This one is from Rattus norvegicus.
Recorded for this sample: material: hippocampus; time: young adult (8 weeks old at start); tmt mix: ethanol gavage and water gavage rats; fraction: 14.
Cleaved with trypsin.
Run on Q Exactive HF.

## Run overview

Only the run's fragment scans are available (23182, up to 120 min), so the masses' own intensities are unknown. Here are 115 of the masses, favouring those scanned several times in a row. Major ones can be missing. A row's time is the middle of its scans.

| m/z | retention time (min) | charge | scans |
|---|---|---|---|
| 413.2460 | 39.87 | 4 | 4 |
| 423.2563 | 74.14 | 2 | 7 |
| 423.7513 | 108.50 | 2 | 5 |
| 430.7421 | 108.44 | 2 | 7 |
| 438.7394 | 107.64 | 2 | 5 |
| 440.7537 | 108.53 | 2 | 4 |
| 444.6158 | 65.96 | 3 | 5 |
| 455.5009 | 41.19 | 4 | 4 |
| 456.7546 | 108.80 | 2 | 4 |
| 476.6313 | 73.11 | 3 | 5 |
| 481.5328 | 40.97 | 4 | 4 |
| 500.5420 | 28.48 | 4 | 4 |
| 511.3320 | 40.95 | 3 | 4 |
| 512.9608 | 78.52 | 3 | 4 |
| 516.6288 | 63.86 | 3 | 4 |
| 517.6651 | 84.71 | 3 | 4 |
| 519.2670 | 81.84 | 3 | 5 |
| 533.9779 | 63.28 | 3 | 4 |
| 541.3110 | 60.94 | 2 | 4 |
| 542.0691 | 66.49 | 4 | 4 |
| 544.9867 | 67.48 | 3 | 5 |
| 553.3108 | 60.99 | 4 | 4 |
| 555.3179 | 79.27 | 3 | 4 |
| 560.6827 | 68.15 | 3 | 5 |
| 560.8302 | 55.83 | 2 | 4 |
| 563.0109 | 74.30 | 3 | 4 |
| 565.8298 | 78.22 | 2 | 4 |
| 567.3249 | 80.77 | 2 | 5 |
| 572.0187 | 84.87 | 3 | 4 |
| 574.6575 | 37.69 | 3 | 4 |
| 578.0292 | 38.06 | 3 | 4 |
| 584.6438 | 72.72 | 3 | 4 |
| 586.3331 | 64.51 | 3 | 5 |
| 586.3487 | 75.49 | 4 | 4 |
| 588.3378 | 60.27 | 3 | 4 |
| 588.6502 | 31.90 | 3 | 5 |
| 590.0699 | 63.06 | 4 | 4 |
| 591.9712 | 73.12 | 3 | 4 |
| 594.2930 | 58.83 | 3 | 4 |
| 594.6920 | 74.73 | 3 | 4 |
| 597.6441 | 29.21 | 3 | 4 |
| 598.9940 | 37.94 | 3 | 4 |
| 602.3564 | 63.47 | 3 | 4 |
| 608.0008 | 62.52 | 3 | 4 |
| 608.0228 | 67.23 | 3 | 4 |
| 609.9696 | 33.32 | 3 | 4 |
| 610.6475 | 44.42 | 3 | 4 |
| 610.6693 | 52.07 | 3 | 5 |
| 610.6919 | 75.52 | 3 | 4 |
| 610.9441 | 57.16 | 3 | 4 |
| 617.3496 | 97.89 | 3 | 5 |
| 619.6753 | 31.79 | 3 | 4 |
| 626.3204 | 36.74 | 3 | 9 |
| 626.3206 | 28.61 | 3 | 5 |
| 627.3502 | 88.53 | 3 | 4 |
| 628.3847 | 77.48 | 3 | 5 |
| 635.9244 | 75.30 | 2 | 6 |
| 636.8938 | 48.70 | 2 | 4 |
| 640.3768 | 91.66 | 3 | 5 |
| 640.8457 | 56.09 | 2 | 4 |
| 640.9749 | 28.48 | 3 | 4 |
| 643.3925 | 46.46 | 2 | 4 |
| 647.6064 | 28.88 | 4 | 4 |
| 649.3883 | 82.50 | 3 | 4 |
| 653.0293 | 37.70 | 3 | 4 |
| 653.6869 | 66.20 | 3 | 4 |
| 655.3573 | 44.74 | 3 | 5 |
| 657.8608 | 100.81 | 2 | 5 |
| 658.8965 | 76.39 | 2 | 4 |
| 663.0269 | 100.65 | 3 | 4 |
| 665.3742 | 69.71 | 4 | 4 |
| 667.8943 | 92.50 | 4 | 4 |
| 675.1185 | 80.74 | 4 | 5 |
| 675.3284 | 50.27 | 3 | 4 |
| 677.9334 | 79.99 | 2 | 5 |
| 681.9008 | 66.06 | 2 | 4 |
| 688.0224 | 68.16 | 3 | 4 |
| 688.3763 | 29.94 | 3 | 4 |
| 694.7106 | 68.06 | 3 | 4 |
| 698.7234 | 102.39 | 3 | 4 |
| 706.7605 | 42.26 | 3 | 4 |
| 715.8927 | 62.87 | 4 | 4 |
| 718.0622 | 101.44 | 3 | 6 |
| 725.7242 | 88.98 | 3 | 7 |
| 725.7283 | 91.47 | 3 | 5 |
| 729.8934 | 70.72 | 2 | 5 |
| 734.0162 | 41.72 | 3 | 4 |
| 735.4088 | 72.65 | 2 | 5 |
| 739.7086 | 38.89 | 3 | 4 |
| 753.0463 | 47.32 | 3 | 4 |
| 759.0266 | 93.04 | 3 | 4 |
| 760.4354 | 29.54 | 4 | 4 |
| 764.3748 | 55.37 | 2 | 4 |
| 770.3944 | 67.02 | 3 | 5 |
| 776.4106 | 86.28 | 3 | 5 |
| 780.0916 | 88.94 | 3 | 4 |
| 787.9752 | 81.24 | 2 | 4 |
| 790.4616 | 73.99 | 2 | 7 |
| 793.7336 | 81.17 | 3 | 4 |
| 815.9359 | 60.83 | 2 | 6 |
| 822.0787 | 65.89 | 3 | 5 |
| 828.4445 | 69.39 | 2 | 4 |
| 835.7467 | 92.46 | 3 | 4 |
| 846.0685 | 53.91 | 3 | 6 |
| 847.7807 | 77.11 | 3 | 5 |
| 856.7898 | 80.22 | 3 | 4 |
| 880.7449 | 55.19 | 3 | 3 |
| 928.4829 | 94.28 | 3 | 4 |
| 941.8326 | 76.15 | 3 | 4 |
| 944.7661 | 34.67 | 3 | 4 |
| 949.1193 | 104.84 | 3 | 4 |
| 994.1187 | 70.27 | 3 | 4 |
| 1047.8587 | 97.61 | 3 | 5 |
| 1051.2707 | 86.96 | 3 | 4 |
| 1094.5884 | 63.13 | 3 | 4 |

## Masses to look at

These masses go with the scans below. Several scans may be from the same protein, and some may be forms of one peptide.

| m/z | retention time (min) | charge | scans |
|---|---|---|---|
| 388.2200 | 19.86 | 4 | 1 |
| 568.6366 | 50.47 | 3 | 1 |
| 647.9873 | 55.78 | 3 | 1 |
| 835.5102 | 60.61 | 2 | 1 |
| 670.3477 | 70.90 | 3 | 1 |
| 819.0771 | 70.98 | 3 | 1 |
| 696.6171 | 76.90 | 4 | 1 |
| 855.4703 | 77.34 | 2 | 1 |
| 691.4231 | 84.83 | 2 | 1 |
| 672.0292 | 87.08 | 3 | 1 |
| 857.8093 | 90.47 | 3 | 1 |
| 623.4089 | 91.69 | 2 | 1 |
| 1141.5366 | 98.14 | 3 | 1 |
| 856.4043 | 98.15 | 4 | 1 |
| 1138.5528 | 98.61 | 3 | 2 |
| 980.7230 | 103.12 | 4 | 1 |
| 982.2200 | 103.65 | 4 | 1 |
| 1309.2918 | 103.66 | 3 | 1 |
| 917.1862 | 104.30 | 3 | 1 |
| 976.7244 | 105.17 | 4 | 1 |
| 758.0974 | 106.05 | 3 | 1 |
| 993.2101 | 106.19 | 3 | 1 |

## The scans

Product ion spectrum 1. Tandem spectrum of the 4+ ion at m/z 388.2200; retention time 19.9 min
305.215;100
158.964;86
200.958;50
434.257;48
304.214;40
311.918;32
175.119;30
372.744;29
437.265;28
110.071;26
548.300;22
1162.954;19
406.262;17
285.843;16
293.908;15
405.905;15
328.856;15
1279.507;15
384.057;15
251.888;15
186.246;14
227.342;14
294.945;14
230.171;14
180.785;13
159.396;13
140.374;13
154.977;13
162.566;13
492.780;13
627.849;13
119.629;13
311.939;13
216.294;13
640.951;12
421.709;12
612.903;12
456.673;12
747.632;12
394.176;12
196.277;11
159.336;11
Peak identities: 110.071: imm. H, 175.119: y1+, 304.214: y2++, 305.215: cleaved tag, 372.744: y3++, 406.262: a1+, 434.257: b1+, 437.265: y4++, 492.780: y5-H2O++, 548.300: b2+
Best candidate: [TMTpro]-ENEEHK[TMTpro]R [0.99]

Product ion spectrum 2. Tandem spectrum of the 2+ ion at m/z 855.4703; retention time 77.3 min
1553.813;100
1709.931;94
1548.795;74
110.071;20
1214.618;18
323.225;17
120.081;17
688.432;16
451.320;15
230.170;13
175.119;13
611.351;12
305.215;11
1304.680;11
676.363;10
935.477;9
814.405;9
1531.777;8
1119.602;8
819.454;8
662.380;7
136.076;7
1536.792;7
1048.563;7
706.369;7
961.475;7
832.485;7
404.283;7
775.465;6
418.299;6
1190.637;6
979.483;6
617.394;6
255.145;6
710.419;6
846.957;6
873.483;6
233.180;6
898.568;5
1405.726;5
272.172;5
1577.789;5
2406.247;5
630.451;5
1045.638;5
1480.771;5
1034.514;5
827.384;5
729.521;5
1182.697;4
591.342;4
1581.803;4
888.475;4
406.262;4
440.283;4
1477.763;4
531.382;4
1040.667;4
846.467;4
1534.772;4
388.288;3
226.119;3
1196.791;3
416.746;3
Peak identities: 120.081: imm. F, 175.119: y1+, 255.145: y2-NH3+, 272.172: y2+, 305.215: cleaved tag, 406.262: b1+, 591.342: b3+, 662.380: b4+, 775.465: b5+, 832.485: b6+, 846.467: prec-H2O++, 846.957: prec-NH3++, 935.477: y8+, 1048.563: y9+, 1119.602: y10+, 1190.637: y11+, 1304.680: y12+, 1709.931: prec+
Best candidate: [TMTpro]-TNAALGFSQMLPR [0.99]
Likely co-fragmented peptide: [TMTpro]-QDGTLC[Carbamidomethyl]LQEPGVFPQEVADR, charge 3, m/z 855.10; its peaks: 706.369: b4+, 814.405: y7+, 819.454: b5+, 961.475: y8+, 979.483: b6+, 1214.618: y11+

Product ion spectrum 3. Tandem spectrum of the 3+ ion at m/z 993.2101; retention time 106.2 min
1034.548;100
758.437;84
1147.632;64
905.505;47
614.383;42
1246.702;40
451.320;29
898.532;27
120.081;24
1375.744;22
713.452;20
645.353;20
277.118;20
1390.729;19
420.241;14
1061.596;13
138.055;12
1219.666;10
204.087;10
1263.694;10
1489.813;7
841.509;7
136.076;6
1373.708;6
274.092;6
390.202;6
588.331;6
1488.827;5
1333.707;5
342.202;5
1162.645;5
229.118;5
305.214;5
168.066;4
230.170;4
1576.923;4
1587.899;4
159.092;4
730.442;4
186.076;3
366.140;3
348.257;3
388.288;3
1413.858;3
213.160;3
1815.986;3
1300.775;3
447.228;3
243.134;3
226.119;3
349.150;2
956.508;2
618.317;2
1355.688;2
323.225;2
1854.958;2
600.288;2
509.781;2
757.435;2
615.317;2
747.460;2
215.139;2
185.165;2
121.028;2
Peak identities: 120.081: imm. F, 136.076: imm. Y, 185.165: LV-CO internal, 213.160: LV internal, 215.139: EL-CO internal, 226.119: PAG internal, 229.118: VE internal, 243.134: EL internal, 277.118: FE internal, 305.214: cleaved tag, 342.202: ELV internal, 349.150: YGQ internal, 390.202: IFE internal, 420.241: b1+, 447.228: GIFE internal, 451.320: y1+, 588.331: b3+, 614.383: y2+, 615.317: PAGIFE internal, 645.353: b4+, 713.452: y3+, 730.442: a5+, 758.437: b5+, 841.509: y4+, 898.532: y5+, 905.505: b6+, 1034.548: b7+, 1061.596: y6+, 1147.632: b8+, 1162.645: y7+, 1219.666: y8+, 1246.702: b9+, 1333.707: y9+, 1373.708: y10-NH3+, 1375.744: b10+, 1390.729: y10+, 1488.827: b11+, 1587.899: b12+, 1815.986: b15+
Best candidate: [TMTpro]-DPAGIFELVELVGNGTYGQVYK[TMTpro] [0.99]

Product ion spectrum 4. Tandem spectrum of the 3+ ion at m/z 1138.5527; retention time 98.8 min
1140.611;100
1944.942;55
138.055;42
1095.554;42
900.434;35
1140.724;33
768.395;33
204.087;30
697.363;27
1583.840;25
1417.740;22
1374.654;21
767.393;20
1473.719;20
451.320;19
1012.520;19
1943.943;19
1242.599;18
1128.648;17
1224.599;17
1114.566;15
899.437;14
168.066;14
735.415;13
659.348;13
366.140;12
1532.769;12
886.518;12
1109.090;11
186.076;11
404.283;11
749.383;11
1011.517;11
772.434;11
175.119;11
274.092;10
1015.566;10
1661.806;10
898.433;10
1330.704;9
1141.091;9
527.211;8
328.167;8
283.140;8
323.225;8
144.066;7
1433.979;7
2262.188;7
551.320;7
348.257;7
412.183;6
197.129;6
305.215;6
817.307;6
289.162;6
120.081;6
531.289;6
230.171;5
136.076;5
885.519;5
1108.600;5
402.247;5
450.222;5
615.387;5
Peak identities: 175.119: y1+, 289.162: y2+, 305.215: cleaved tag, 402.247: y3+, 404.283: b1+, 531.289: y4+, 551.320: b2+, 659.348: y5+, 749.383: b4-H2O+, 767.393: b4+, 772.434: y6+, 885.519: y7+, 898.433: b5+, 1011.517: b6+
Best candidate: [TMTpro]-VM[Oxidation]SEMLTEMVPGQEDSSDLELLQELNR [0.90]

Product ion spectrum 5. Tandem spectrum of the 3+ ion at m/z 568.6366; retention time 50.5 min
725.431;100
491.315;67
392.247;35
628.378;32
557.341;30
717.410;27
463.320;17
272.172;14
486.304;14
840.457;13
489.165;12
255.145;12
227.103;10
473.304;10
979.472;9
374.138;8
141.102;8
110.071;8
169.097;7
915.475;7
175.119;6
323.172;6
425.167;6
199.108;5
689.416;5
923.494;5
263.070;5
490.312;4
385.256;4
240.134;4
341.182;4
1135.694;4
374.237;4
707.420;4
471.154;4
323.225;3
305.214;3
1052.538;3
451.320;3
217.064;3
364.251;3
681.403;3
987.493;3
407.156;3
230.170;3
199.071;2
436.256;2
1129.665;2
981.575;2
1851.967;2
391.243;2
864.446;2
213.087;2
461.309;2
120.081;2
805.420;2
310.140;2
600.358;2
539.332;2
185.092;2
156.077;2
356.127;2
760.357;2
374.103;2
Peak identities: 141.102: PA-CO internal, 169.097: PA internal, 175.119: y1+, 185.092: DP-CO internal, 199.108: PE-CO internal, 213.087: DP internal, 227.103: PE internal, 240.134: PAA internal, 255.145: y2-NH3+, 263.070: M[Oxidation]D internal, 272.172: y2+, 305.214: cleaved tag, 341.182: PAAT internal, 356.127: PEM[Oxidation]-H2O internal, 364.251: a1+, 374.138: PEM[Oxidation] internal, 385.256: y3+, 392.247: b1+, 463.320: a2+, 473.304: b2-H2O+, 486.304: y4+, 489.165: PEM[Oxidation]D internal, 491.315: b2+, 539.332: y5-H2O+, 557.341: y5+, 628.378: y6+, 689.416: a4+, 707.420: y7-H2O+, 717.410: b4+, 725.431: y7+, 840.457: y8+, 864.446: b5+, 915.475: b6-CH4SO+, 923.494: y9-CH4SO+, 979.472: b6+, 987.493: y9+, 1052.538: y10-CH4SO+
Best candidate: [TMTpro]-SVPEM[Oxidation]DPAATIPR [0.99]

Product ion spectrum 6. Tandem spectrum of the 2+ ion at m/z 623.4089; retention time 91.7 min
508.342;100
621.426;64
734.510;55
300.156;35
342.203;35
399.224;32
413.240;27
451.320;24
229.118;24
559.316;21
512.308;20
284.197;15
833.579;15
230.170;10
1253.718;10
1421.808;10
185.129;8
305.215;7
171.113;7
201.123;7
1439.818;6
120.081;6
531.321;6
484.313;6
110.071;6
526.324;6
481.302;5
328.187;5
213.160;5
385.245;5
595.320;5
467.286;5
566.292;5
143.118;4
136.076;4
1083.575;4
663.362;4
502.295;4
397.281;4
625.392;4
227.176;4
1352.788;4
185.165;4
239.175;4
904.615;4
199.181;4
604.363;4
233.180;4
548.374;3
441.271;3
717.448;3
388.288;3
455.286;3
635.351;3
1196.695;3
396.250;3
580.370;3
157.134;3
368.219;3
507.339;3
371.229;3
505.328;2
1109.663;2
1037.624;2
Peak identities: 201.123: a2+, 229.118: b2+, 284.197: IVA internal, 305.215: cleaved tag, 342.203: b3+, 371.229: SIVA internal, 397.281: IVAL internal, 441.271: b4+, 451.320: y1+, 484.313: a5+, 512.308: b5+, 621.426: y3+, 625.392: b6+, 734.510: y4+, 904.615: y6+
Best candidate: [Acetyl]-VSIVALAVK[TMTpro] [0.99]

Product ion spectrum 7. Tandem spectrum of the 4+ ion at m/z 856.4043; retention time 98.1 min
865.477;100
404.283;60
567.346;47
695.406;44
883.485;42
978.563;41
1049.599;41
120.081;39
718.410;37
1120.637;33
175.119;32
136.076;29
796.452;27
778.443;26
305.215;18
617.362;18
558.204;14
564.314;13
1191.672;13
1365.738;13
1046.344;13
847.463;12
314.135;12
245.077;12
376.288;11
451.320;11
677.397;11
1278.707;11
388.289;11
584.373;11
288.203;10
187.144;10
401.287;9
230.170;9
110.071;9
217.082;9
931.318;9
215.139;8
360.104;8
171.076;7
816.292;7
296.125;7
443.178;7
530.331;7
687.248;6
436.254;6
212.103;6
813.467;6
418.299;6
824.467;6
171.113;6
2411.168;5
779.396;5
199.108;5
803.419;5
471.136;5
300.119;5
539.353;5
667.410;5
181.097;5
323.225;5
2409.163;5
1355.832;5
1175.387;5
Peak identities: 120.081: imm. F, 136.076: imm. Y, 171.113: PT-CO internal, 175.119: y1+, 181.097: PT-H2O internal, 199.108: PT internal, 217.082: TD internal, 245.077: DE internal, 288.203: y2+, 296.125: PTD-H2O internal, 305.215: cleaved tag, 314.135: PTD internal, 360.104: DED internal, 376.288: a1+, 401.287: y3+, 404.283: b1+, 443.178: PTDE internal, 530.331: y4+, 539.353: a2+, 558.204: PTDED internal, 567.346: b2+, 617.362: y5+, 667.410: a3+, 677.397: b3-H2O+, 687.248: PTDEDE internal, 695.406: b3+, 718.410: y6+, 778.443: b4-H2O+, 796.452: b4+, 847.463: y7-H2O+, 865.477: y7+, 883.485: b5+, 978.563: y8+, 1049.599: y9+, 1120.637: y10+, 1191.672: y11+, 1278.707: y12+, 1365.738: y13+
Best candidate: [TMTpro]-VYQTSPTDEDEEDDESSAAALFTSELLR [0.99]

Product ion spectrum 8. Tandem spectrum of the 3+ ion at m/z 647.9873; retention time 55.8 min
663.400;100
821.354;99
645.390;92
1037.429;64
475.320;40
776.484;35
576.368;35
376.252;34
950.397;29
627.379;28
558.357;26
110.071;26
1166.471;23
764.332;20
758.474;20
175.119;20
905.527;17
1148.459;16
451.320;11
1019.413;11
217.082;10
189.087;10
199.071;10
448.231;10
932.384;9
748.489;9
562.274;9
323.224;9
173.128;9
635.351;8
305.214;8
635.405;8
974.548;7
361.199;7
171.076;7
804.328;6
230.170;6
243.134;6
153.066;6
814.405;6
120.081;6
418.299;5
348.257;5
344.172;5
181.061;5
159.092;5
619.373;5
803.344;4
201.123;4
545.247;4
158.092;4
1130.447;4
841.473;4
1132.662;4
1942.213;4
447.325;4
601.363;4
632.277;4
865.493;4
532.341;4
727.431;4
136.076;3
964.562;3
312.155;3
Peak identities: 158.092: y1-NH3+, 159.092: imm. W, 171.076: TS-H2O internal, 173.128: VT-CO internal, 175.119: y1+, 189.087: TS internal, 199.071: ES-H2O internal, 201.123: VT internal, 217.082: ES internal, 243.134: LE internal, 305.214: cleaved tag, 344.172: y2-NH3+, 348.257: a1+, 361.199: y2+, 376.252: b1+, 447.325: a2+, 448.231: y3+, 475.320: b2+, 545.247: y4-NH3+, 558.357: b3-H2O+, 562.274: y4+, 576.368: b3+, 632.277: y5-NH3+, 635.405: a4+, 645.390: b4-H2O+, 663.400: b4+, 748.489: a5+, 758.474: b5-H2O+, 764.332: y6+, 776.484: b5+, 803.344: y7-H2O+, 804.328: y7-NH3+, 821.354: y7+, 905.527: b6+, 932.384: y8-H2O+, 950.397: y8+, 974.548: b7-H2O+, 1019.413: y9-H2O+, 1037.429: y9+, 1148.459: y10-H2O+, 1166.471: y10+
Best candidate: [TMTpro]-AVTSLESEGDSNSWR [0.99]

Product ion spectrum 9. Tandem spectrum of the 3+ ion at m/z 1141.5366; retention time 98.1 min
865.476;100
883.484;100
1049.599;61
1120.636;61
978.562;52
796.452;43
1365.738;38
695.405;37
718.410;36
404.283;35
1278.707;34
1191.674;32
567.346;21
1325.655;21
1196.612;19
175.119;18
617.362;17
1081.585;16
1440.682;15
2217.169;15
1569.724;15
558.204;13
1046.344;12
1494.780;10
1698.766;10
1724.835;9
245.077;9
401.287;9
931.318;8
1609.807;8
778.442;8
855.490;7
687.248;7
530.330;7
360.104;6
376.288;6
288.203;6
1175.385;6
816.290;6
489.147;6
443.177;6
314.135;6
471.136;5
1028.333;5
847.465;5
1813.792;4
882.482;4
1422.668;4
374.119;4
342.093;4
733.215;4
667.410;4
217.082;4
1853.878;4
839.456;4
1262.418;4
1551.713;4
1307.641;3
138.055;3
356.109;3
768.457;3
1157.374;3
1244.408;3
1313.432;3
The same neutral mass as scan 7, at another charge and at about the same time. The peaks in common include scan 7's y6+, y7+, y8+, y9+, y10+, y11+, y12+ and y13+.
Peak identities: 175.119: y1+, 217.082: TD internal, 245.077: DE internal, 288.203: y2+, 314.135: PTD internal, 342.093: DED-H2O internal, 356.109: EDE-H2O internal, 360.104: DED internal, 374.119: EDE internal, 376.288: a1+, 401.287: y3+, 404.283: b1+, 443.177: PTDE internal, 489.147: DEDE internal, 530.330: y4+, 558.204: PTDED internal, 567.346: b2+, 617.362: y5+, 667.410: a3+, 687.248: PTDEDE internal, 695.405: b3+, 718.410: y6+, 768.457: a4+, 778.442: b4-H2O+, 796.452: b4+, 847.465: y7-H2O+, 855.490: a5+, 865.476: y7+, 883.484: b5+, 978.562: y8+, 1049.599: y9+, 1081.585: b7+, 1120.636: y10+, 1191.674: y11+, 1196.612: b8+, 1278.707: y12+, 1307.641: b9-H2O+, 1325.655: b9+, 1365.738: y13+, 1422.668: b10-H2O+, 1440.682: b10+, 1494.780: y14+, 1551.713: b11-H2O+, 1569.724: b11+, 1609.807: y15+, 1698.766: b12+, 1724.835: y16+, 1813.792: b13+, 1853.878: y17+
Best candidate: [TMTpro]-VYQTSPTDEDEEDDESSAAALFTSELLR [0.99]

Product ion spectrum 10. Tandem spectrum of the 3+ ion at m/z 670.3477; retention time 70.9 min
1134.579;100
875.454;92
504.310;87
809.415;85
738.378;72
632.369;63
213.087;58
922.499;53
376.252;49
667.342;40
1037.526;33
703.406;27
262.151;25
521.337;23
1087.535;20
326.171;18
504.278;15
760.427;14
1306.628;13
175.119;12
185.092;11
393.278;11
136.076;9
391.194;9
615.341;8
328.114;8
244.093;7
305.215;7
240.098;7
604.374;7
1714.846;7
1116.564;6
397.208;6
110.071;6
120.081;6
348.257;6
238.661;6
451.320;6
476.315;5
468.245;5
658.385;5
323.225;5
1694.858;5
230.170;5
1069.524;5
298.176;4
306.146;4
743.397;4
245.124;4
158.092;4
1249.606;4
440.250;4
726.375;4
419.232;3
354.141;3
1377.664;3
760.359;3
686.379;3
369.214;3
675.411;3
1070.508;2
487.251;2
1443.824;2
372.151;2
Peak identities: 136.076: imm. Y, 158.092: y1-NH3+, 175.119: y1+, 185.092: DP-CO internal, 213.087: DP internal, 244.093: AGD internal, 245.124: y2-NH3+, 262.151: y2+, 305.215: cleaved tag, 306.146: AAY internal, 326.171: PDL internal, 328.114: DPD internal, 348.257: a1+, 372.151: QAGD internal, 376.252: b1+, 391.194: y3+, 397.208: PDLA internal, 419.232: LAAY internal, 468.245: PDLAA internal, 476.315: a2+, 487.251: y4-NH3+, 504.278: y4+, 504.310: b2+, 604.374: a3+, 615.341: b3-NH3+, 632.369: b3+, 667.342: y5+, 675.411: a4+, 686.379: b4-NH3+, 703.406: b4+, 738.378: y6+, 743.397: b5-NH3+, 760.427: b5+, 809.415: y7+, 875.454: b6+, 922.499: y8+, 1037.526: y9+, 1069.524: b8-H2O+, 1070.508: b8-NH3+, 1087.535: b8+, 1116.564: y10-H2O+, 1134.579: y10+, 1249.606: y11+, 1306.628: y12+, 1377.664: y13+
Best candidate: [TMTpro]-AQQAGDPDLAAYLESR [0.99]

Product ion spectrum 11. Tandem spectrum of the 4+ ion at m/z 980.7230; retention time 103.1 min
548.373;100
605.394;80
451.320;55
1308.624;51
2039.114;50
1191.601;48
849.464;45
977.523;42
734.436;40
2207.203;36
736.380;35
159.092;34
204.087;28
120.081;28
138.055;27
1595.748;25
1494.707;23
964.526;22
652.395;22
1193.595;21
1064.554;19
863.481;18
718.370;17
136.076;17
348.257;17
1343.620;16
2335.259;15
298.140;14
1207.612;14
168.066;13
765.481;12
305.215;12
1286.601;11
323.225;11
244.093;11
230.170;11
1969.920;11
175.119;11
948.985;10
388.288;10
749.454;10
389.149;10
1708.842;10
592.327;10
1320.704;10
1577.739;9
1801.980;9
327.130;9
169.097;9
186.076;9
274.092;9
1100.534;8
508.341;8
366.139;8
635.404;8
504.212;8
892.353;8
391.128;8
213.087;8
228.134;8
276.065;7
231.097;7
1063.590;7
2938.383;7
Peak identities: 159.092: imm. W, 213.087: ET-H2O internal, 228.134: LN internal, 231.097: ET internal, 244.093: NE internal, 276.065: C[Carbamidomethyl]D internal, 305.215: cleaved tag, 348.257: a1+, 389.149: IC[Carbamidomethyl]D internal, 391.128: NM[Oxidation]E internal, 451.320: y1+, 504.212: LNM[Oxidation]E internal, 548.373: y2+, 592.327: b3+, 605.394: y3+, 718.370: b5-H2O+, 734.436: y4+, 736.380: b5+, 849.464: b6+, 863.481: y5+, 964.526: y6+, 977.523: b7+, 1064.554: b8+, 1193.595: b9+, 1207.612: y8+, 1308.624: b10+, 1320.704: y9+, 1494.707: b11+, 1577.739: b12-H2O+, 1595.748: b12+, 1708.842: b13+, 1969.920: b15+
Best candidate: [TMTpro]-ATDGSLQSEDWTLNM[Oxidation]EIC[Carbamidomethyl]DIINETEEGPK[TMTpro] [0.99]

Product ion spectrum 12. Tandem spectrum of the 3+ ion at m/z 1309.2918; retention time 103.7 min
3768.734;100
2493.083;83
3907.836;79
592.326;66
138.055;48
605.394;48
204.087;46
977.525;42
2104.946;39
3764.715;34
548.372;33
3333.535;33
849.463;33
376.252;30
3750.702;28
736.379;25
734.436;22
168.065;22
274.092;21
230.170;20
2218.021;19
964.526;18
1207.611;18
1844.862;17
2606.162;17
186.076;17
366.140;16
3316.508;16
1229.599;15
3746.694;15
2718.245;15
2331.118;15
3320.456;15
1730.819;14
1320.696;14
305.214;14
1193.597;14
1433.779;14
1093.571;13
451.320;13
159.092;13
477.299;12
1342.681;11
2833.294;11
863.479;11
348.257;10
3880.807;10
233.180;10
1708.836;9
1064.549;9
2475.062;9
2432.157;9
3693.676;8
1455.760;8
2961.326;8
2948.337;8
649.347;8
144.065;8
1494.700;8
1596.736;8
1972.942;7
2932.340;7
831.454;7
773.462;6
Compared with scan 11, this peptide measures about 5.99 Da heavier. Recurring here: that scan's y1+, y2+, y3+, y4+, y5+, y6+, y8+ and y9+.
Peak identities: 159.092: imm. W, 305.214: cleaved tag, 348.257: a1+, 376.252: b1+, 451.320: y1+, 477.299: b2+, 548.372: y2+, 592.326: b3+, 605.394: y3+, 649.347: b4+, 734.436: y4+, 736.379: b5+, 831.454: b6-H2O+, 849.463: b6+, 863.479: y5+, 964.526: y6+, 977.525: b7+, 1064.549: b8+, 1093.571: y7+, 1193.597: b9+, 1207.611: y8+, 1320.696: y9+, 1433.779: y10+, 1494.700: b11+, 1708.836: b13+, 1730.819: y12+, 1972.942: y14+, 2218.021: y16+, 2331.118: y17+, 2432.157: y18+, 2475.062: b19-H2O+, 2493.083: b19+, 2606.162: b20+, 2833.294: b22+, 3316.508: y26-H2O+
Best candidate: [TMTpro]-ATDGSLQSEDWTLNMEIC[Carbamidomethyl]DIINETEEGPK[TMTpro] with a sodium ion in place of a proton (+21.982 Da); the site is not settled [0.90]

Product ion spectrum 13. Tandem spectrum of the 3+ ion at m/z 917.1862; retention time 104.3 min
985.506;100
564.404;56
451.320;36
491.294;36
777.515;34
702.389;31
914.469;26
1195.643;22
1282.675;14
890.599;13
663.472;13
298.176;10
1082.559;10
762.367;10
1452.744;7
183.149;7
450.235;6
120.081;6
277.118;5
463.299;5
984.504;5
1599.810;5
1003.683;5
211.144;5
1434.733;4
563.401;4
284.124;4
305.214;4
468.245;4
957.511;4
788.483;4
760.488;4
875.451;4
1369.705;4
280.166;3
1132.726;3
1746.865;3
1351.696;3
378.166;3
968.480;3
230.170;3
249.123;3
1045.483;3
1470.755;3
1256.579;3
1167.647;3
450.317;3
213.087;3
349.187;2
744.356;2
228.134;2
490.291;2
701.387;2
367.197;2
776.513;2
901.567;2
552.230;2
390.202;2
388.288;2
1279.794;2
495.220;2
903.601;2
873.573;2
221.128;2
Peak identities: 120.081: imm. F, 183.149: PI-CO internal, 211.144: PI internal, 213.087: PD internal, 221.128: TF-CO internal, 228.134: IN internal, 249.123: TF internal, 277.118: FE internal, 280.166: PIS-H2O internal, 284.124: PDA internal, 298.176: PIS internal, 305.214: cleaved tag, 378.166: TFE internal, 390.202: FEL internal, 451.320: y1+, 463.299: a1+, 491.294: b1+, 495.220: PNPDA internal, 564.404: y2+, 663.472: y3+, 702.389: b3+, 760.488: y4-NH3+, 777.515: y4+, 873.573: y5-NH3+, 890.599: y5+, 914.469: b5+, 957.511: a6+, 968.480: b6-NH3+, 985.506: b6+, 1003.683: y6+, 1082.559: b7+, 1132.726: y7+, 1167.647: a8+, 1195.643: b8+, 1279.794: y8+, 1282.675: b9+, 1351.696: b10-H2O+, 1369.705: b10+, 1452.744: b11-H2O+, 1470.755: b11+, 1599.810: b12-H2O+, 1746.865: b13+
Best candidate: [TMTpro]-WPNPDAPISSTFELINVIK[TMTpro] [0.99]

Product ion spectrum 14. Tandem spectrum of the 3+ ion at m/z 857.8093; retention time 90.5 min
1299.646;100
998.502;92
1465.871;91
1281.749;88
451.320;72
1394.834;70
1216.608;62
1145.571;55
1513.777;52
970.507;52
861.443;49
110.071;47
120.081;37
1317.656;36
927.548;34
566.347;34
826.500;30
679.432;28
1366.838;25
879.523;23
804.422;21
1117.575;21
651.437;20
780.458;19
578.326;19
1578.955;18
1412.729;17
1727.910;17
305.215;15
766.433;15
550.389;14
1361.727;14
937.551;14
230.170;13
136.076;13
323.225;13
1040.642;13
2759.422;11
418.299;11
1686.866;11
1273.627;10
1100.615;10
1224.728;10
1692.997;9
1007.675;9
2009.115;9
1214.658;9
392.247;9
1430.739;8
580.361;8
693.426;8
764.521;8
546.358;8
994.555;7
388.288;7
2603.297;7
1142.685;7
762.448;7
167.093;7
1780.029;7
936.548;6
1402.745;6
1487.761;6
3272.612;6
Peak identities: 110.071: imm. H, 120.081: imm. F, 305.215: cleaved tag, 392.247: b1+, 451.320: y1+, 566.347: y2+, 578.326: b2+, 679.432: y3+, 804.422: b4+, 826.500: y4+, 861.443: b5+, 927.548: y5+, 970.507: a6+, 998.502: b6+, 1117.575: a7+, 1145.571: b7+, 1216.608: b8+, 1299.646: b9-H2O+, 1317.656: b9+, 1402.745: a10+, 1412.729: b10-H2O+, 1430.739: b10+, 1513.777: b11-H2O+, 1727.910: b13-H2O+
Best candidate: [TMTpro]-SWPEGHFATITLTFIDK[TMTpro] [0.99]
Likely co-fragmented peptide: [TMTpro]-IQFSVGYNFQESTLTVK[TMTpro], charge 3, m/z 857.14; its peaks: 546.358: b2+, 550.389: y2+, 651.437: y3+, 693.426: b3+, 764.521: y4+, 780.458: b4+, 879.523: b5+, 936.548: b6+

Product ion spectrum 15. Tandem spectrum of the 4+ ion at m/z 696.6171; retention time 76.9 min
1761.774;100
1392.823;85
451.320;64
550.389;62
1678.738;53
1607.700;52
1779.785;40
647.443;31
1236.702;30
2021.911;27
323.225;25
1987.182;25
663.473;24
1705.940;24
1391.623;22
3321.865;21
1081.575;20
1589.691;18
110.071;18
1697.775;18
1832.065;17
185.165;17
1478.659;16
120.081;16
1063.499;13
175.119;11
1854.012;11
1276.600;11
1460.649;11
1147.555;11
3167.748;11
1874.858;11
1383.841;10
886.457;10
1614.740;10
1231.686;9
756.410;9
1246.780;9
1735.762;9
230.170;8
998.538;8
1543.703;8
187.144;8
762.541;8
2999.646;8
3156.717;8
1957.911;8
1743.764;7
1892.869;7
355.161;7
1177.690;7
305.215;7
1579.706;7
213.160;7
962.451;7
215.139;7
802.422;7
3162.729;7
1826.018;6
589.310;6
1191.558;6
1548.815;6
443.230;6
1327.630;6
Peak identities: 110.071: imm. H, 185.165: VI-CO internal, 187.144: TL-CO internal, 213.160: VI internal, 215.139: TL internal, 305.215: cleaved tag, 451.320: y1+, 550.389: y2+, 663.473: y3+, 762.541: y4+, 1147.555: b7+, 1276.600: b8+, 1327.630: b9-CH4SO+, 1391.623: b9+, 1392.823: y10+, 1460.649: b10-H2O+, 1478.659: b10+, 1543.703: b11-CH4SO+, 1579.706: a11+, 1589.691: b11-H2O+, 1607.700: b11+, 1614.740: b12-CH4SO+, 1678.738: b12+, 1761.774: b13-H2O+, 1779.785: b13+, 1874.858: b14-H2O+, 1892.869: b14+, 1957.911: b15-CH4SO+, 2021.911: b15+
Best candidate: [TMTpro]-C[Carbamidomethyl]EVM[Oxidation]HGIEDSEATLEVIVK[TMTpro] [0.99]

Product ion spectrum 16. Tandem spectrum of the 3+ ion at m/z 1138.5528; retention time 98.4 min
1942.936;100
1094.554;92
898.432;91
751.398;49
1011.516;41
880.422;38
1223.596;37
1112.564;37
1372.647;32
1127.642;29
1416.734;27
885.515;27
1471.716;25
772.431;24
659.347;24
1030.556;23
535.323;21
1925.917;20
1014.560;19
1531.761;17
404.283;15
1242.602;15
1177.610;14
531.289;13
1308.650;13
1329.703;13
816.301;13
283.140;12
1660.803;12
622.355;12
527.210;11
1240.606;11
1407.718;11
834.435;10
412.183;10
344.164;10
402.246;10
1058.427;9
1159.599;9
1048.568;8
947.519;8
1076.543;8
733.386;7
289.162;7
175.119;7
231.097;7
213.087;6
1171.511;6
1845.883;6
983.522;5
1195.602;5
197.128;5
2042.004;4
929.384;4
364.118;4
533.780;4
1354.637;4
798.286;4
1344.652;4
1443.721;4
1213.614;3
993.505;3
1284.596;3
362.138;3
The same precursor as scan 4 and at about the same time. A modification may sit on another residue here, which would move the fragments between the two sites. The peaks in common include scan 4's b6+, y1+, y2+, y3+, y4+, y5+, y6+ and y7+.
Peak identities: 175.119: y1+, 197.128: VP internal, 213.087: TE-H2O internal, 231.097: TE internal, 283.140: PGQ internal, 289.162: y2+, 362.138: TEM internal, 364.118: SEM[Oxidation] internal, 402.246: y3+, 404.283: b1+, 412.183: PGQE internal, 527.210: PGQED internal, 531.289: y4+, 535.323: b2+, 622.355: b3+, 659.347: y5+, 733.386: b4-H2O+, 751.398: b4+, 772.431: y6+, 834.435: b5-CH4SO+, 880.422: b5-H2O+, 885.515: y7+, 898.432: b5+, 947.519: b6-CH4SO+, 983.522: a6+, 993.505: b6-H2O+, 1011.516: b6+, 1014.560: y8+, 1048.568: b7-CH4SO+, 1094.554: b7-H2O+, 1112.564: b7+, 1127.642: y9+, 1177.610: b8-CH4SO+, 1223.596: b8-H2O+, 1308.650: b9-CH4SO+, 1329.703: y11+, 1344.652: a9+, 1354.637: b9-H2O+, 1372.647: b9+, 1407.718: b10-CH4SO+, 1416.734: y12+, 1443.721: a10+, 1471.716: b10+, 1531.761: y13+, 1660.803: y14+, 1845.883: y16+, 1925.917: y17-NH3+, 1942.936: y17+, 2042.004: y18+
Best candidate: [TMTpro]-VMSEM[Oxidation]LTEMVPGQEDSSDLELLQELNR [0.99]

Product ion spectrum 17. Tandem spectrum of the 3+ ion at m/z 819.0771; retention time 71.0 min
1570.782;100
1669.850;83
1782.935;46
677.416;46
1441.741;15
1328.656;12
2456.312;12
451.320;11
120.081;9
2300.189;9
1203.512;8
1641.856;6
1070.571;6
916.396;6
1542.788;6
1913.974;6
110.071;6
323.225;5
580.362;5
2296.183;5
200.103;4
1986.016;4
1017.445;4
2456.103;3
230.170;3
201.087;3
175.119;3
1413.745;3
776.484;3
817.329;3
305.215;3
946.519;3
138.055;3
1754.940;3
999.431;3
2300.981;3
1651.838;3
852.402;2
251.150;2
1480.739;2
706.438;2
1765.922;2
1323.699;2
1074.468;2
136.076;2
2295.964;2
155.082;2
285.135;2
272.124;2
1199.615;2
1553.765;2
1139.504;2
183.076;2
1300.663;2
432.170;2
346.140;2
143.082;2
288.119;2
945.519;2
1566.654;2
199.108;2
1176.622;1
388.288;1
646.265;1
Peak identities: 110.071: imm. H, 120.081: imm. F, 272.124: VDG internal, 285.135: b2+, 288.119: TGE internal, 305.215: cleaved tag, 432.170: b3+, 451.320: y1+, 580.362: y2+, 646.265: b5+, 677.416: y3+, 776.484: y4+, 817.329: b7+, 852.402: b8-CH4SO+, 916.396: b8+, 999.431: b9-H2O+, 1017.445: b9+, 1074.468: b10+, 1139.504: b11-CH4SO+, 1203.512: b11+, 1566.654: b14+
Best candidate: FHM[Oxidation]VDGNVTGEFTDLVPEK[TMTpro] [0.99]

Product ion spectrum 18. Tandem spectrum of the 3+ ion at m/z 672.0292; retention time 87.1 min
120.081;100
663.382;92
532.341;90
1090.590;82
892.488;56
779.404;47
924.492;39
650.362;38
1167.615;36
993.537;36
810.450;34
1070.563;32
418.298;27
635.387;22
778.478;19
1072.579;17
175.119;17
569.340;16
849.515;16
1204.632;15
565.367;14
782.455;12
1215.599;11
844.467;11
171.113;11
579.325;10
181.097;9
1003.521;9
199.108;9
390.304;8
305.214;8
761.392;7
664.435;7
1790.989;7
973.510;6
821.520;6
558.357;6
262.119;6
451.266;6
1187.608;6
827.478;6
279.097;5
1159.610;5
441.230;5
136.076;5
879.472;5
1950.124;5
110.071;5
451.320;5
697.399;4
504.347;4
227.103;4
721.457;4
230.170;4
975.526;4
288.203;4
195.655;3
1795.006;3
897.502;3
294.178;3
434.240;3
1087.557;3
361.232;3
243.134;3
Peak identities: 120.081: imm. F, 136.076: imm. Y, 171.113: PT-CO internal, 175.119: y1+, 181.097: PT-H2O internal, 199.108: PT internal, 243.134: LE internal, 262.119: FN internal, 288.203: y2+, 305.214: cleaved tag, 390.304: a1+, 418.298: b1+, 434.240: y3-NH3+, 451.266: y3+, 504.347: a2+, 532.341: b2+, 579.325: y4+, 635.387: a3+, 650.362: y5+, 663.382: b3+, 761.392: y6-H2O+, 779.404: y6+, 782.455: a4+, 810.450: b4+, 892.488: y7+, 924.492: b5+, 975.526: y8-H2O+, 993.537: y8+, 1072.579: y9-H2O+, 1090.590: y9+, 1187.608: y10-NH3+, 1204.632: y10+
Best candidate: [TMTpro]-INMFNPTLEAQYIR [0.99]

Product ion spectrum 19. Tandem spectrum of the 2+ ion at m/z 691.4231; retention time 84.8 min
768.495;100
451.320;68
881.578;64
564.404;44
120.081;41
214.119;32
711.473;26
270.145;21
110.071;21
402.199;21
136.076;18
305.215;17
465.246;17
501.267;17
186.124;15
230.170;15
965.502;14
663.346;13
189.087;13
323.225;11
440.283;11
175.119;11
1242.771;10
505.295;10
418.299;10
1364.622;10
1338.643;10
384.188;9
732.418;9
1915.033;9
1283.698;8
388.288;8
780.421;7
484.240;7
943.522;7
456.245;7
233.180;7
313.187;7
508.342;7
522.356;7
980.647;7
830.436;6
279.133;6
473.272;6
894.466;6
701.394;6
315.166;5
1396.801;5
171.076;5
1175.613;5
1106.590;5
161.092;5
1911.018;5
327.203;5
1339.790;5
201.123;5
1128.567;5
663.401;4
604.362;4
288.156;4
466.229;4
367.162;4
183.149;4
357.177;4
Peak identities: 120.081: imm. F, 161.092: a2+, 171.076: b2-H2O+, 186.124: VN-CO internal, 189.087: b2+, 201.123: TV internal, 214.119: VN internal, 270.145: b3-H2O+, 288.156: b3+, 305.215: cleaved tag, 313.187: VNV internal, 315.166: TVN internal, 327.203: NVL internal, 384.188: b4-H2O+, 402.199: b4+, 451.320: y1+, 473.272: a5+, 484.240: b5-NH3+, 501.267: b5+, 564.404: y2+, 711.473: y3+, 768.495: y4+, 881.578: y5+, 980.647: y6+
Best candidate: STVNVLGFLK[TMTpro] [0.99]

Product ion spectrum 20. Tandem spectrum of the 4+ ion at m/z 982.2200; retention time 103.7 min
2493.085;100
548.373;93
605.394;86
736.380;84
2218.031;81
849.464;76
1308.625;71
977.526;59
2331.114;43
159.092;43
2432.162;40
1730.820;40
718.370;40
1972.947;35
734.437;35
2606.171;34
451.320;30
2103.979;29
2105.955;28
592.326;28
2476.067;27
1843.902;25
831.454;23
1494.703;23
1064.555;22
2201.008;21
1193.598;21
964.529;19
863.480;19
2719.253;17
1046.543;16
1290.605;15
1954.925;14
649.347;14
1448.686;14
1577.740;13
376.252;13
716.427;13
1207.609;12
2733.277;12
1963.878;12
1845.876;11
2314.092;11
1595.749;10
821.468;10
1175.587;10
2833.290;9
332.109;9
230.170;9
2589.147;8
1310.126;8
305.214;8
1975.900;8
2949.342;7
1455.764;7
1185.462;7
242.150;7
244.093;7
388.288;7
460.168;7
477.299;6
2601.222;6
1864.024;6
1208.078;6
Same neutral mass as scan 12, in a different charge state and at about the same time. The peaks in common include scan 12's y5+, y6+, y8+, y12+, y14+, y16+, y17+ and y18+.
Peak identities: 159.092: imm. W, 242.150: LQ internal, 244.093: NE internal, 305.214: cleaved tag, 332.109: SED internal, 376.252: b1+, 451.320: y1+, 460.168: QSED internal, 477.299: b2+, 548.373: y2+, 592.326: b3+, 605.394: y3+, 649.347: b4+, 716.427: y4-H2O+, 718.370: b5-H2O+, 734.437: y4+, 736.380: b5+, 821.468: a6+, 831.454: b6-H2O+, 849.464: b6+, 863.480: y5+, 964.529: y6+, 977.526: b7+, 1046.543: b8-H2O+, 1064.555: b8+, 1175.587: b9-H2O+, 1193.598: b9+, 1207.609: y8+, 1208.078: y18-NH3++, 1290.605: b10-H2O+, 1308.625: b10+, 1494.703: b11+, 1577.740: b12-H2O+, 1595.749: b12+, 1730.820: y12+, 1843.902: y13+, 1954.925: y14-H2O+, 1972.947: y14+, 2103.979: y15+, 2201.008: y16-NH3+, 2218.031: y16+, 2314.092: y17-NH3+, 2331.114: y17+, 2432.162: y18+, 2476.067: b19-NH3+, 2493.085: b19+, 2589.147: b20-NH3+, 2601.222: y19-NH3+, 2606.171: b20+, 2719.253: b21+, 2733.277: y20+, 2833.290: b22+, 2949.342: y22+
Best candidate: [TMTpro]-ATDGSLQSEDWTLNMEIC[Carbamidomethyl]DIINETEEGPK[TMTpro] with a sodium ion in place of a proton (+21.982 Da) (unlocalised) [0.90]

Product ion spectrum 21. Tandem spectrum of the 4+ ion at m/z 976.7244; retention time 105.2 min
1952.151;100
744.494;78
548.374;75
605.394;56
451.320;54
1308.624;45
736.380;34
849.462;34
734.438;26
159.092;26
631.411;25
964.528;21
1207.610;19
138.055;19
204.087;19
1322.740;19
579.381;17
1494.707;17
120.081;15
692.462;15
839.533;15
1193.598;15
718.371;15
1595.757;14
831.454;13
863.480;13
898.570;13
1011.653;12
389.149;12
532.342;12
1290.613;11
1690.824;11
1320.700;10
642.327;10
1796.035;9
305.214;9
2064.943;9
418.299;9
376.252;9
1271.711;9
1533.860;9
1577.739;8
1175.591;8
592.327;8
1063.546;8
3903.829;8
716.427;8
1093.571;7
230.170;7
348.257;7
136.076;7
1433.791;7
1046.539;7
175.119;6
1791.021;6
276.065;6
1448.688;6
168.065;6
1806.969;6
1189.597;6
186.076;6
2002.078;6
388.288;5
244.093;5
Against scan 11, the neutral mass is about 15.99 Da lighter. Shared peaks include that scan's y1+, y2+, y3+, y4+, y5+, y6+, y8+ and y9+.
Peak identities: 159.092: imm. W, 244.093: NE internal, 276.065: C[Carbamidomethyl]D internal, 305.214: cleaved tag, 348.257: a1+, 376.252: b1+, 389.149: IC[Carbamidomethyl]D internal, 451.320: y1+, 548.374: y2+, 592.327: b3+, 605.394: y3+, 716.427: y4-H2O+, 718.371: b5-H2O+, 734.438: y4+, 736.380: b5+, 831.454: b6-H2O+, 849.462: b6+, 863.480: y5+, 964.528: y6+, 1046.539: b8-H2O+, 1093.571: y7+, 1175.591: b9-H2O+, 1189.597: y8-H2O+, 1193.598: b9+, 1207.610: y8+, 1290.613: b10-H2O+, 1308.624: b10+, 1320.700: y9+, 1433.791: y10+, 1494.707: b11+, 1577.739: b12-H2O+, 1595.757: b12+, 1690.824: b13-H2O+, 2064.943: b16-H2O+
Best candidate: [TMTpro]-ATDGSLQSEDWTLNMEIC[Carbamidomethyl]DIINETEEGPK[TMTpro] [0.99]
Likely co-fragmented peptide: [TMTpro]-NLVLPGIGSFTIIDGNQVSGEDVGNNFFLQK[TMTpro], charge 4, m/z 976.03; its peaks: 532.342: b2+, 579.381: y2+, 631.411: b3+, 692.462: y3+, 744.494: b4+, 839.533: y4+, 898.570: b6+, 1011.653: b7+, 1271.711: y8+

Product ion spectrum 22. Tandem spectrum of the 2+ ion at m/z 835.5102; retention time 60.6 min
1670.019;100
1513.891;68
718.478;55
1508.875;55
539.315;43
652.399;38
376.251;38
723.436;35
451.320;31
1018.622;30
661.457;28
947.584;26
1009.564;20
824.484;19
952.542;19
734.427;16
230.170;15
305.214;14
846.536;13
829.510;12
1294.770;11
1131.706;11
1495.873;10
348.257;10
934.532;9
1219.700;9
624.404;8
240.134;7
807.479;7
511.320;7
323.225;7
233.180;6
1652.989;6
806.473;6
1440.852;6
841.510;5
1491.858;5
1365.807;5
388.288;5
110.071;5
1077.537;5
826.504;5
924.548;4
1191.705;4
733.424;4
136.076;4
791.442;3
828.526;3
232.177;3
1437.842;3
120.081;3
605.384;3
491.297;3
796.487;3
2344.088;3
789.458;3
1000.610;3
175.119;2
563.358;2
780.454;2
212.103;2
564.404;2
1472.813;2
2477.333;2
Peak identities: 136.076: imm. Y, 305.214: cleaved tag, 348.257: a1+, 376.251: b1+, 451.320: y1+, 511.320: a2+, 539.315: b2+, 564.404: y2+, 624.404: a3+, 652.399: b3+, 661.457: y3+, 718.478: y4+, 723.436: b4+, 796.487: a5+, 806.473: b5-H2O+, 824.484: b5+, 826.504: prec-H2O++, 829.510: y5-NH3+, 846.536: y5+, 924.548: a6+, 934.532: b6-H2O+, 947.584: y6+, 952.542: b6+, 1000.610: y7-H2O+, 1009.564: b7+, 1018.622: y7+, 1131.706: y8+, 1191.705: a9+, 1219.700: b9+, 1294.770: y9+, 1670.019: prec+
Best candidate: [TMTpro]-AYIATQGPLK[TMTpro] [0.99]

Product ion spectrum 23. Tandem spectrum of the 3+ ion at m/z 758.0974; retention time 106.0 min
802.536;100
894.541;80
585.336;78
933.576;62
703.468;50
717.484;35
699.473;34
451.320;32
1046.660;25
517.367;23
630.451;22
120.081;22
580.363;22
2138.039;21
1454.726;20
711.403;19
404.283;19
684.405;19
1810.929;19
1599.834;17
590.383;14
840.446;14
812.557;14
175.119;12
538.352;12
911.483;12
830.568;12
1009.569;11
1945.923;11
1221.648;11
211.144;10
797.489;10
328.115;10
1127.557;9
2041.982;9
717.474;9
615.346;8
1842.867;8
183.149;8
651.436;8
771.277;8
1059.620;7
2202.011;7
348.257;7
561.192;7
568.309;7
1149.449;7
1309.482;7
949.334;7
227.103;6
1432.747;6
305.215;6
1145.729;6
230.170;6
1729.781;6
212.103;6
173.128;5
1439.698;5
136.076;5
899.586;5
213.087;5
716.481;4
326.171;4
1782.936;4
Peak identities: 305.215: cleaved tag, 404.283: b1+, 451.320: y1+, 580.363: y2+, 590.383: b3+, 703.468: b4+, 711.403: y3+, 802.536: b5+, 840.446: y4+, 911.483: y5+, 933.576: b6+, 1046.660: b7+, 1127.557: y7+, 1145.729: b8+
Best candidate: [TMTpro]-VSVIVMLVSEAEMEK[TMTpro] [0.99]

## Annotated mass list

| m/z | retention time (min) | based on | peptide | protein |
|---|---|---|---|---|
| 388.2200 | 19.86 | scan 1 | [TMTpro]-ENEEHK[TMTpro]R | Tnik |
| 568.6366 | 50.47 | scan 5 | [TMTpro]-SVPEM[Oxidation]DPAATIPR | Tom1l2 |
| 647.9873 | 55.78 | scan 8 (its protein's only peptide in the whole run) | [TMTpro]-AVTSLESEGDSNSWR | Arhgef28 (rests on one peptide) |
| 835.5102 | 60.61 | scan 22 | [TMTpro]-AYIATQGPLK[TMTpro] | Ptprg |
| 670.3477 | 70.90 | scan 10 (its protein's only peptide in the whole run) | [TMTpro]-AQQAGDPDLAAYLESR | Dgki (rests on one peptide) |
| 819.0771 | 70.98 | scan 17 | FHM[Oxidation]VDGNVTGEFTDLVPEK[TMTpro] | Ahsa1 |
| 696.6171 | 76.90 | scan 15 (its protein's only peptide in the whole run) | [TMTpro]-C[Carbamidomethyl]EVM[Oxidation]HGIEDSEATLEVIVK[TMTpro] | Acan (rests on one peptide) |
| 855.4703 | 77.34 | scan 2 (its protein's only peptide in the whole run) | [TMTpro]-TNAALGFSQMLPR | Spg7 (rests on one peptide) |
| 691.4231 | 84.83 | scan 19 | STVNVLGFLK[TMTpro] | Ptprg |
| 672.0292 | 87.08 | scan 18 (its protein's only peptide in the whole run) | [TMTpro]-INMFNPTLEAQYIR | Mfge8 (rests on one peptide) |
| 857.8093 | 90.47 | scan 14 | [TMTpro]-SWPEGHFATITLTFIDK[TMTpro] | Ahsa1 |
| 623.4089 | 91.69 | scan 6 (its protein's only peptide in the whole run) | [Acetyl]-VSIVALAVK[TMTpro] | Ctdp1 (rests on one peptide) |
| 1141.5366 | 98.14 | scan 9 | [TMTpro]-VYQTSPTDEDEEDDESSAAALFTSELLR | Tnik |
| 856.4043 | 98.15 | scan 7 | [TMTpro]-VYQTSPTDEDEEDDESSAAALFTSELLR | Tnik |
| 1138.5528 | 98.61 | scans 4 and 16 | [TMTpro]-VMSEM[Oxidation]LTEMVPGQEDSSDLELLQELNR | Tom1l2 |
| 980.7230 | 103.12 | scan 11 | [TMTpro]-ATDGSLQSEDWTLNM[Oxidation]EIC[Carbamidomethyl]DIINETEEGPK[TMTpro] | Tom1l2 |
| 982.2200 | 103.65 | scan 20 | [TMTpro]-ATDGSLQSEDWTLNMEIC[Carbamidomethyl]DIINETEEGPK[TMTpro] and a sodium ion in place of a proton (+21.982 Da), position not fixed by the fragments | Tom1l2 |
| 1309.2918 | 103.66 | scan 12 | [TMTpro]-ATDGSLQSEDWTLNMEIC[Carbamidomethyl]DIINETEEGPK[TMTpro], carrying a sodium ion in place of a proton (+21.982 Da) at an undetermined site | Tom1l2 |
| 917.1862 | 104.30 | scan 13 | [TMTpro]-WPNPDAPISSTFELINVIK[TMTpro] | Ptprg |
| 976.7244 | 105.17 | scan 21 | [TMTpro]-ATDGSLQSEDWTLNMEIC[Carbamidomethyl]DIINETEEGPK[TMTpro] | Tom1l2 |
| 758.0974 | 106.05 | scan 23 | [TMTpro]-VSVIVMLVSEAEMEK[TMTpro] | Ptpn23 |
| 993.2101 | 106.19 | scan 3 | [TMTpro]-DPAGIFELVELVGNGTYGQVYK[TMTpro] | Tnik |

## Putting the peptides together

- Scans 1, 3, 7 and 9: 3 peptides of non-specific serine/threonine protein kinase (Tnik, A0A0G2K490). These scans cover residues 20-41, 379-385 and 981-1008 of its 1360 residues.
- Scans 4, 5, 11, 12, 16, 20 and 21: 3 peptides of Target of myb1 like 2 membrane trafficking protein (Tom1l2, A0A8I5ZP70). These scans cover residues 20-48, 168-180 and 237-263 of its 528 residues.
- Scans 13, 19 and 22: 3 peptides of Receptor-type tyrosine-protein phosphatase gamma (Ptprg, F1LP13). These scans cover residues 917-926, 1081-1090 and 1316-1334 of its 1442 residues.
- Scans 14 and 17: 2 peptides of Activator of 90 kDa heat shock protein ATPase homolog 1 (Ahsa1, M0R811). These scans cover residues 250-268 and 278-294 of its 338 residues.